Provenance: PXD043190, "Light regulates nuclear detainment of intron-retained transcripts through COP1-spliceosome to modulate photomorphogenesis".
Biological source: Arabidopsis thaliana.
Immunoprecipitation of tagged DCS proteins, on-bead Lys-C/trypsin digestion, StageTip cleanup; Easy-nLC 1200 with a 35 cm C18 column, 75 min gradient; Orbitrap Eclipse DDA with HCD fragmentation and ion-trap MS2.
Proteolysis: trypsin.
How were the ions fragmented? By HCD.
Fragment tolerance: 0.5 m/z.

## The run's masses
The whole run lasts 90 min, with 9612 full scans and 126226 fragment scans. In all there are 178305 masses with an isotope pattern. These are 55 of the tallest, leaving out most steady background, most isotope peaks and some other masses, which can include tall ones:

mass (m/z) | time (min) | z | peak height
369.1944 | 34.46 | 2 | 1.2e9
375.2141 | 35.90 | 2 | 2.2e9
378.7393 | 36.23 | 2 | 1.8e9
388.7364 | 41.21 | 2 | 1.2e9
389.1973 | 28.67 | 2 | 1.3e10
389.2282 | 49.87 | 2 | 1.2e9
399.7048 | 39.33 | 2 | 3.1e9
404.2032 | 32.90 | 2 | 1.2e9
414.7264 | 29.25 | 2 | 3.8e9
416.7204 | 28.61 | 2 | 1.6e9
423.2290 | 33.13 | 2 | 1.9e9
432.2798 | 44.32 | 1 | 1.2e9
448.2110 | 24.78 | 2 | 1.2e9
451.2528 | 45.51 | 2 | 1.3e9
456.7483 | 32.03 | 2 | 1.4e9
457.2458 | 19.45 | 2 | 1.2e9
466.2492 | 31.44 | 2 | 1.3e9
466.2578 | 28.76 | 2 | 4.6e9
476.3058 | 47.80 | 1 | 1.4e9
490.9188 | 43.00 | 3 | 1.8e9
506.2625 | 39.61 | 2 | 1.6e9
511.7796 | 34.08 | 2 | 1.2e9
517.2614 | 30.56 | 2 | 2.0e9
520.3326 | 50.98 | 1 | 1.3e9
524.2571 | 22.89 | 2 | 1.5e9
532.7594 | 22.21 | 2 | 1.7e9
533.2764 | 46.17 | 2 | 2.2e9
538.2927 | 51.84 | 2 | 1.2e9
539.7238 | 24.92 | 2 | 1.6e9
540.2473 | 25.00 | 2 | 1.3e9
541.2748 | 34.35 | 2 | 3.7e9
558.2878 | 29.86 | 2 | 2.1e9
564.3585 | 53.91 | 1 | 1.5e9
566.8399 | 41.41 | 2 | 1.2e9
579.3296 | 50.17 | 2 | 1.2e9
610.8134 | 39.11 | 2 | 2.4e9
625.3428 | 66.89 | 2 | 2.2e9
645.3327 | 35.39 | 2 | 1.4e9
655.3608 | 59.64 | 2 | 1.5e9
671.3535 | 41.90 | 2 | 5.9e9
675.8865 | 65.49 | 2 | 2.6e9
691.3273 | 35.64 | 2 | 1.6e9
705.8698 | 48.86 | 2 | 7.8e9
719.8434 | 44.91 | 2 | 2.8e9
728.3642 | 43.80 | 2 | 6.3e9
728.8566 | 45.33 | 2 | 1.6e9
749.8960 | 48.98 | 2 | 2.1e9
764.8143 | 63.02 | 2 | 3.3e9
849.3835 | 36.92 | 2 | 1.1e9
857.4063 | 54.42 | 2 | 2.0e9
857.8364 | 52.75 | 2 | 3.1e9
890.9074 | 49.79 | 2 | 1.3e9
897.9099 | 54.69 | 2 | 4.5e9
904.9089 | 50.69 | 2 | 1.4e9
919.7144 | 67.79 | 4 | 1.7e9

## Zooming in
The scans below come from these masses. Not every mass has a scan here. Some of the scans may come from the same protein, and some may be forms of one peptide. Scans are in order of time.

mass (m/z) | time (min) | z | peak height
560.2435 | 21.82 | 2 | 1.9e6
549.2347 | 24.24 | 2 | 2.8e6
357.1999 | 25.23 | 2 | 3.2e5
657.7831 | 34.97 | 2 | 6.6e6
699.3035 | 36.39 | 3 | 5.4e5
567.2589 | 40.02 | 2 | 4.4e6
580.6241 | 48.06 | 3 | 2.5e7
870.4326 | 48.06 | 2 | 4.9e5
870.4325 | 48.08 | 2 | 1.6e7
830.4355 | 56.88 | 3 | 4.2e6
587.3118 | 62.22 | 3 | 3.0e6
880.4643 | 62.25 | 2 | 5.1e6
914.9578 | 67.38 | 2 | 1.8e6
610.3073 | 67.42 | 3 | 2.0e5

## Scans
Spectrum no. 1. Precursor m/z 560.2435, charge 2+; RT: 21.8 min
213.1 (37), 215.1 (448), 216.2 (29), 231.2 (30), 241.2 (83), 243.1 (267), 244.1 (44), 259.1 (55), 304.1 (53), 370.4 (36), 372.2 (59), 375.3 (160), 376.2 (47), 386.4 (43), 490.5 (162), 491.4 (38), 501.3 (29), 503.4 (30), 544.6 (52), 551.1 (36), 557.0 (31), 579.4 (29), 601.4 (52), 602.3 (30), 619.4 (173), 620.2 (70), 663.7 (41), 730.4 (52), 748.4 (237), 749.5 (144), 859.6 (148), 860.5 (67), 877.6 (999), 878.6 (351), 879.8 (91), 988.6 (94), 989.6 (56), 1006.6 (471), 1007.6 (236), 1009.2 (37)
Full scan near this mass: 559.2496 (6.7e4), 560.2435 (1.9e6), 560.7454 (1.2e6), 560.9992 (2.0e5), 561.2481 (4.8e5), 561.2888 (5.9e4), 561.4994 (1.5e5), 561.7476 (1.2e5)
Hits:
* IEEEEDAER [high]
Protein: Thioredoxin domain-containing protein (AXX17_At3g51050, A0A178VM82)
Assignments: a2 (215.1), b2 (243.1), y2 (304.1), b3 (372.2), y3 (375.3), y3 13C (376.2), y4 (490.5), y4 13C (491.4), b4 (501.3), y5-H2O (601.4), y5 (619.4), y5 13C (620.2), y6-H2O (730.4), y6 (748.4), y6 13C (749.5), y7-H2O (859.6), y7 (877.6), y7 13C (878.6), y8 (1006.6), y8 13C (1007.6)

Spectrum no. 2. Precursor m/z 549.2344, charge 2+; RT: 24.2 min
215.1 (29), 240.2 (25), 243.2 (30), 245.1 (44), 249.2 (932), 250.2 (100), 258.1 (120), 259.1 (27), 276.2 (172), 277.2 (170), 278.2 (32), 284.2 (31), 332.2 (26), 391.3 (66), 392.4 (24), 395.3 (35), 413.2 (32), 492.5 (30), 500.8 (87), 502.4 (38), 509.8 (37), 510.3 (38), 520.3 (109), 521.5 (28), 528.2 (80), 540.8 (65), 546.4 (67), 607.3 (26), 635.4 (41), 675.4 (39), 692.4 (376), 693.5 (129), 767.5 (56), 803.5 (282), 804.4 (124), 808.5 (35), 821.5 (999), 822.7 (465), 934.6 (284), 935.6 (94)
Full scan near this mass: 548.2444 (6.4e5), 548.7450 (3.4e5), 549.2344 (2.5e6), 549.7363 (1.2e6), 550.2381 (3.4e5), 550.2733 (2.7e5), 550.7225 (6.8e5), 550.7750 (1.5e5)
Hits:
* YLEGDEDEK [high]
Protein: hypothetical protein (At1g04290, A0A178W7W7)
Assignments: a2 (249.2), y2-H2O (258.1), y2 (276.2), y3 (391.3), y3 13C (392.4), y4-H2O (502.4), y4 (520.3), y4 13C (521.5), y5 (635.4), y6-NH3 (675.4), y6 (692.4), y6 13C (693.5), y7-H2O (803.5), y7 (821.5), y7 13C (822.7), y8 (934.6), y8 13C (935.6)

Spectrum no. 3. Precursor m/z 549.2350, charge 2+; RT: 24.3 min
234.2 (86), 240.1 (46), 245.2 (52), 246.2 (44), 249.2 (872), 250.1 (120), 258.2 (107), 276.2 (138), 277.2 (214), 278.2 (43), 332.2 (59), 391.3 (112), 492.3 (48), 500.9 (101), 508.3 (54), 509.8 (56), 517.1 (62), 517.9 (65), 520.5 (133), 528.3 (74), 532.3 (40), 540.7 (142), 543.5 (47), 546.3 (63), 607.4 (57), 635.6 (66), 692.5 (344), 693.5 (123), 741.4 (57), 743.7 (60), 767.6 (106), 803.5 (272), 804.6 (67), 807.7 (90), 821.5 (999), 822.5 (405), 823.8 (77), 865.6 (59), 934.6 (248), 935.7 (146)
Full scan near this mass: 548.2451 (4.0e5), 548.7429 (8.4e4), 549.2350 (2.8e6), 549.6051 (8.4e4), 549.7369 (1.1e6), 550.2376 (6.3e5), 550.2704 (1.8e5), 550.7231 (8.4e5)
The same precursor as scan 2 and at about the same time. The peaks in common include that scan's y2, y3, y4, y5, y6, y7 and y8.
Hits:
* YLEGDEDEK [high]
Protein: hypothetical protein (At1g04290, A0A178W7W7)
Assignments: a2 (249.2), y2 (276.2), b2 (277.2), y3 (391.3), y4 (520.5), p-H2O++ (540.7), y5 (635.6), y6 (692.5), y6 13C (693.5), y7-H2O (803.5), y7 (821.5), y8 (934.6), y8 13C (935.7)

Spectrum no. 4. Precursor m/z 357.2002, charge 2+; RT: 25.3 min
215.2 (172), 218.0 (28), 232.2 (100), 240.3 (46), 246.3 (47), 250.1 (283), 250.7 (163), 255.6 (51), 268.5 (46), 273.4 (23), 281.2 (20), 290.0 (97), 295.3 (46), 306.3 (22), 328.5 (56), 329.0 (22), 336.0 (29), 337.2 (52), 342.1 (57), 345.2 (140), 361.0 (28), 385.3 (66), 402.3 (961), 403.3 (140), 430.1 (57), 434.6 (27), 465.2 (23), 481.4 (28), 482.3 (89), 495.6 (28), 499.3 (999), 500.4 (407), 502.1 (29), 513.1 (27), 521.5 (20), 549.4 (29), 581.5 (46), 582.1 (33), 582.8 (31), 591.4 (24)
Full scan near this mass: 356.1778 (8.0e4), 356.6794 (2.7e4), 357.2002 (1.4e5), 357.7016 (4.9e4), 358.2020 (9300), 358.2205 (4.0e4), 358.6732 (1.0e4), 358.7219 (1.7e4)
Hits:
* VDPGIGR [high]
Protein: Uncharacterized protein T21H19_130 (T21H19_130, Q9LF07)
Assignments: b2 (215.2), y2 (232.2), y5++ (250.1), y3 (345.2), y4-NH3 (385.3), y4 (402.3), y4 13C (403.3), b5 (482.3), y5 (499.3), y5 13C (500.4)

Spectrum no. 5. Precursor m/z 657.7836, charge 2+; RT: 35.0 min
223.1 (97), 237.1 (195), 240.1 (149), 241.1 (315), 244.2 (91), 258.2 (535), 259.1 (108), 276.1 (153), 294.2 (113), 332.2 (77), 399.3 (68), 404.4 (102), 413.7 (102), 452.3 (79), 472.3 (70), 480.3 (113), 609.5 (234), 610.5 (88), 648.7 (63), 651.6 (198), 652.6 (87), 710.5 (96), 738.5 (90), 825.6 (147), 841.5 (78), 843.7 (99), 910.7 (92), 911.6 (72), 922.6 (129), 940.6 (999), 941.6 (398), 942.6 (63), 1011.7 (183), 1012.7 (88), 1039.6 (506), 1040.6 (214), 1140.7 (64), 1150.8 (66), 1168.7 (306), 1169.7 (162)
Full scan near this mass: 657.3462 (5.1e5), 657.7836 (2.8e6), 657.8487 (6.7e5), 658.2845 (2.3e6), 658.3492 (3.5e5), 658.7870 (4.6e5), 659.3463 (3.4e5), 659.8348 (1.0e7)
Hits:
* VHGWETDDVEQ [high]
Protein: Adenosine kinase 1 (ADK1, Q9SF85)
Assignments: b2 (237.1), y2 (276.1), b3 (294.2), a4 (452.3), y4-H2O (472.3), b4 (480.3), b5 (609.5), b5 13C (610.5), b6 (710.5), b7 (825.6), b8-H2O (922.6), b8 (940.6), b8 13C (941.6), a9 (1011.7), b9 (1039.6), b9 13C (1040.6), a10 (1140.7), b10-H2O (1150.8), b10 (1168.7), b10 13C (1169.7)

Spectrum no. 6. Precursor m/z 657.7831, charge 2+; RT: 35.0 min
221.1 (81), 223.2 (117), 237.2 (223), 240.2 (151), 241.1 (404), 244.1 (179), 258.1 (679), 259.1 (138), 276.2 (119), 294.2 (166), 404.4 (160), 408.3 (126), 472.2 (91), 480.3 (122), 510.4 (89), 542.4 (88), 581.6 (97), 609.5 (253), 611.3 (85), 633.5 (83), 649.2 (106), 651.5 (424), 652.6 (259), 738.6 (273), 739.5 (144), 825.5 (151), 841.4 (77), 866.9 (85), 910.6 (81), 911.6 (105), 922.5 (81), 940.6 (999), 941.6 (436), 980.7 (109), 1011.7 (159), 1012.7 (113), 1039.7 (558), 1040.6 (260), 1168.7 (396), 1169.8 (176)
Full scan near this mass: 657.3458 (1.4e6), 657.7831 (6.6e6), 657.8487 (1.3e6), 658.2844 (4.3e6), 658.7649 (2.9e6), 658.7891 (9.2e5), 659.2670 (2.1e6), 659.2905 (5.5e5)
The same precursor as scan 5 and at about the same time. The peaks in common include scan 5's b2, b3, b4, b5, b7, b8, b9 and b10.
Hits:
* VHGWETDDVEQ [high]
Protein: Adenosine kinase 1 (ADK1, Q9SF85)
Assignments: b2 (237.2), y2 or b3-H2O (276.2), b3 (294.2), b4 (480.3), b5 (609.5), p-H2O++ (649.2), b7 (825.5), b8-H2O (922.5), b8 (940.6), b8 13C (941.6), b9 (1039.7), b9 13C (1040.6), b10 (1168.7), b10 13C (1169.8)

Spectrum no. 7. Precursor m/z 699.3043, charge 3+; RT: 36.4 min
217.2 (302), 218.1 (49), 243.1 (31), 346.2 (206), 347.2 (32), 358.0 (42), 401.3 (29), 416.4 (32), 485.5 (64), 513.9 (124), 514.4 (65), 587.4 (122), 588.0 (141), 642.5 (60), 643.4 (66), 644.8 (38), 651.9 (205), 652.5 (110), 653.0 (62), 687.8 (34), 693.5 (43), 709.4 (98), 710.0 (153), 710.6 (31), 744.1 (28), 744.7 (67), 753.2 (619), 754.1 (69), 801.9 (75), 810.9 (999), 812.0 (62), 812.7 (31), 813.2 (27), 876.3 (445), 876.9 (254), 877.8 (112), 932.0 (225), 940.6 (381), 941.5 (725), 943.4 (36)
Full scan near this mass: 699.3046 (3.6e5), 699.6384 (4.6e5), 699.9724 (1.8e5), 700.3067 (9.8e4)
Hits:
* SEEMDSDEFGGNRPEIQR [high]
Protein: Uncharacterized protein T21H19_130 (T21H19_130, Q9LF07)
Assignments: b2 (217.2), b3 (346.2), y3 (416.4), y8++ (485.5), y9++ (513.9), y10++ (587.4), y5 (642.5), y11++ (651.9), p-H2O+++ (693.5), y12++ (709.4), y13++ (753.2), y15++ (876.3), y16++ (940.6)

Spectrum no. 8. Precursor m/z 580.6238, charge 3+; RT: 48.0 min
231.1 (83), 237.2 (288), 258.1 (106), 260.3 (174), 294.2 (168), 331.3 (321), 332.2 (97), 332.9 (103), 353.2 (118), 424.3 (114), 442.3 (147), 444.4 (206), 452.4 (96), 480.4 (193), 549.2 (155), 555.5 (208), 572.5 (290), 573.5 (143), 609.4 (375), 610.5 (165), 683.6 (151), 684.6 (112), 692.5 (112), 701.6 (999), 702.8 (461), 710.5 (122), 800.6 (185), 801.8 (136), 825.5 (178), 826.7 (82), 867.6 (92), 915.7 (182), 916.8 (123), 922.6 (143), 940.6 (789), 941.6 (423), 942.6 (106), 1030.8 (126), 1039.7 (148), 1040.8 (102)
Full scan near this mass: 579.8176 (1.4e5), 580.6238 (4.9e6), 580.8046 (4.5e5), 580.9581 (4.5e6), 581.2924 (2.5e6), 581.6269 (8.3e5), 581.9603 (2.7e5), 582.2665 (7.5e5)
Against scan 5, this peptide measures about 425.30 Da heavier. Shared peaks include that scan's b2, b3, b4, b5, b6, b7, b8 and b9. Moved by the same mass: that scan's y2 to 701.6 (y6 here).
Hits:
* VHGWETDDVEQIAIK [high]
Protein: Adenosine kinase 1 (ADK1, Q9SF85)
Assignments: b2 (237.2), y2 (260.3), b3 (294.2), y3 (331.3), y4 (444.4), a4 (452.4), b4 (480.4), y5-NH3 (555.5), y5 (572.5), y5 13C (573.5), b5 (609.4), b5 13C (610.5), y6-H2O (683.6), b6-H2O (692.5), y6 (701.6), b6 (710.5), y7 (800.6), b7 (825.5), b7 13C (826.7), y8 (915.7), y8 13C (916.8), b8 (940.6), b8 13C (941.6), y9 (1030.8), b9 (1039.7), b9 13C (1040.8)

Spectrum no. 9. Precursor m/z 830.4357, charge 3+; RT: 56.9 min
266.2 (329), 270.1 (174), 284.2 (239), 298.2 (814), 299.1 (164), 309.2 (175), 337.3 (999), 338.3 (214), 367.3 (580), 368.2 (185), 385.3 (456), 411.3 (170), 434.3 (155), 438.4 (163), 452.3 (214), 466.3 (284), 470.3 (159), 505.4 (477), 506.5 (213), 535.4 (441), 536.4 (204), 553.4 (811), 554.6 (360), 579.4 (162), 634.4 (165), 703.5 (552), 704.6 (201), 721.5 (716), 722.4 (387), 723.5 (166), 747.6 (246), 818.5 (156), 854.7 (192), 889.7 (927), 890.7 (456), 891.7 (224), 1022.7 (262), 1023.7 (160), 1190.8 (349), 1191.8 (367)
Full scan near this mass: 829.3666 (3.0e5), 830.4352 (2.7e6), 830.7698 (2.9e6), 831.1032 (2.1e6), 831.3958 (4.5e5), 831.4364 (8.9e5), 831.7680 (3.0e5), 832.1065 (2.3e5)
Hits:
* VTTPAPADTPAPAPAEIPAPAPAPTPA [fairly high]
Protein: Uncharacterized protein At3g61260 (At3g61260, Q9M2D8)
Assignments: b3-H2O or b6++ (284.2), y4-H2O (367.3), y4-H2O 13C (368.2), y4 (385.3), y5-H2O (438.4), b5-H2O (452.3), b5 (470.3), y6-H2O (535.4), y6-H2O 13C (536.4), y6 (553.4), y6 13C (554.6), y8-H2O (703.5), y8-H2O 13C (704.6), y8 (721.5), y8 13C (722.4), b9 (854.7), y10 (889.7), y10 13C (890.7), b11 (1022.7), b11 13C (1023.7), b13 (1190.8), b26-H2O++ (1191.8)

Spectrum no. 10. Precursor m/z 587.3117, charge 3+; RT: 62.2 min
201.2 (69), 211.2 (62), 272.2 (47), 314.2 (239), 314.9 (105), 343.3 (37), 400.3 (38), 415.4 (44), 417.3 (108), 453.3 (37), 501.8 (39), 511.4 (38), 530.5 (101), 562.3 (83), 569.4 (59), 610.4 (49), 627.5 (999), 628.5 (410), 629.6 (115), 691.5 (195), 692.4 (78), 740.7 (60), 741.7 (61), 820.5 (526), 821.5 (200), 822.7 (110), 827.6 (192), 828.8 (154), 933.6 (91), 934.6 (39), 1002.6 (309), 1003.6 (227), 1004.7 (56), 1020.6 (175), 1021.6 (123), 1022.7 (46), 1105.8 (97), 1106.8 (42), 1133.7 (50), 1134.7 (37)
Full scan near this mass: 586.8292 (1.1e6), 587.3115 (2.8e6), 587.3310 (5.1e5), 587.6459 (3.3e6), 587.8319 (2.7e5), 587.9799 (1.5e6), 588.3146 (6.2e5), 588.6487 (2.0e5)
Hits:
* REEFEEISIPILER [high]
Protein: Heat shock 70 kDa protein 14 (HSP70-14, Q9S7C0) (or a close relative)
Assignments: y3-NH3 (400.3), b3 (415.4), y3 (417.3), b8-H2O++ (501.8), y4 (530.5), b4 (562.3), y5-NH3 (610.4), y5 (627.5), y5 13C (628.5), b5 (691.5), b5 13C (692.4), y6 (740.7), b6 (820.5), b6 13C (821.5), y7 (827.6), b7 (933.6), b7 13C (934.6), b8-H2O (1002.6), b8-H2O 13C (1003.6), b8 (1020.6), b8 13C (1021.6), b9 (1133.7), b9 13C (1134.7)

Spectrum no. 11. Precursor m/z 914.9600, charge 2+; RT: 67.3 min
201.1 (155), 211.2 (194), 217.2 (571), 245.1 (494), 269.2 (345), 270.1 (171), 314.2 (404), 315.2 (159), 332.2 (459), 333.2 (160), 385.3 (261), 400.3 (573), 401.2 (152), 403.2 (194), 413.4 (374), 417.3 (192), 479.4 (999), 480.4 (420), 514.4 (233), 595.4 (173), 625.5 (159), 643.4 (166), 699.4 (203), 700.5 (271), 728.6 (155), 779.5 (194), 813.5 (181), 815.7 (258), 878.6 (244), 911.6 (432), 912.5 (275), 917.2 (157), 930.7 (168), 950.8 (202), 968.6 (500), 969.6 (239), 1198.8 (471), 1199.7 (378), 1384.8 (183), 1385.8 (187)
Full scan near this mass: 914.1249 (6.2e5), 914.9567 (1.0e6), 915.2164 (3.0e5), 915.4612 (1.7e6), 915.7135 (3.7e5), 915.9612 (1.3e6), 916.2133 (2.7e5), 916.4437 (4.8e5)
Hits:
* SLPFSVTEGPDGYPLIH [high]
Protein: Heat shock 70 kDa protein 14 (HSP70-14, Q9S7C0) (or a close relative)
Assignments: b2 (201.1), y2 (269.2), a4 (417.3), y4 (479.4), y4 13C (480.4), b5-H2O (514.4), y6 (699.4), y8 (911.6), y8 13C (912.5), y9 (968.6), y9 13C (969.6), y11 (1198.8), y11 13C (1199.7), y13 (1384.8), y13 13C (1385.8)

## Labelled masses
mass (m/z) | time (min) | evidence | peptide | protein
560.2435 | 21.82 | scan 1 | IEEEEDAER | Thioredoxin domain-containing protein (A0A178VM82)
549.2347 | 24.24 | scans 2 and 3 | YLEGDEDEK | hypothetical protein (A0A178W7W7)
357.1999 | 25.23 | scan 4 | VDPGIGR | Uncharacterized protein T21H19_130 (Q9LF07)
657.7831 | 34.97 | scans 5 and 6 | VHGWETDDVEQ | ADK1
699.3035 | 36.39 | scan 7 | SEEMDSDEFGGNRPEIQR | Uncharacterized protein T21H19_130 (Q9LF07)
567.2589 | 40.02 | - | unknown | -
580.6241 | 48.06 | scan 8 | VHGWETDDVEQIAIK | ADK1
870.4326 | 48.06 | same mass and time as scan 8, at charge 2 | VHGWETDDVEQIAIK | ADK1
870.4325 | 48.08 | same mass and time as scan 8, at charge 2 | VHGWETDDVEQIAIK | ADK1
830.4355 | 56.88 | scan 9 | VTTPAPADTPAPAPAEIPAPAPAPTPA | At3g61260
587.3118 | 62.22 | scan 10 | REEFEEISIPILER | HSP70-14 (or a close relative)
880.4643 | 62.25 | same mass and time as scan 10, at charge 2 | REEFEEISIPILER | HSP70-14 (or a close relative)
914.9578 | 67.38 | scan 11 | SLPFSVTEGPDGYPLIH | HSP70-14 (or a close relative)
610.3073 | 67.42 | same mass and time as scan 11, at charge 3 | SLPFSVTEGPDGYPLIH | HSP70-14 (or a close relative)

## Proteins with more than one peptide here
- Scans 4 and 7: 2 peptides of Uncharacterized protein T21H19_130 (T21H19_130, Q9LF07). These scans cover residues 116-133 and 423-429 of its 1189 residues.
- Scans 5, 6 and 8: 2 peptides of Adenosine kinase 1 (ADK1, Q9SF85). These scans cover residues 232-246 of its 344 residues.
- Scans 10 and 11: 2 peptides of Heat shock 70 kDa protein 14 (HSP70-14, Q9S7C0). These scans cover residues 86-102 and 300-313 of its 831 residues. Each could also come from a close relative.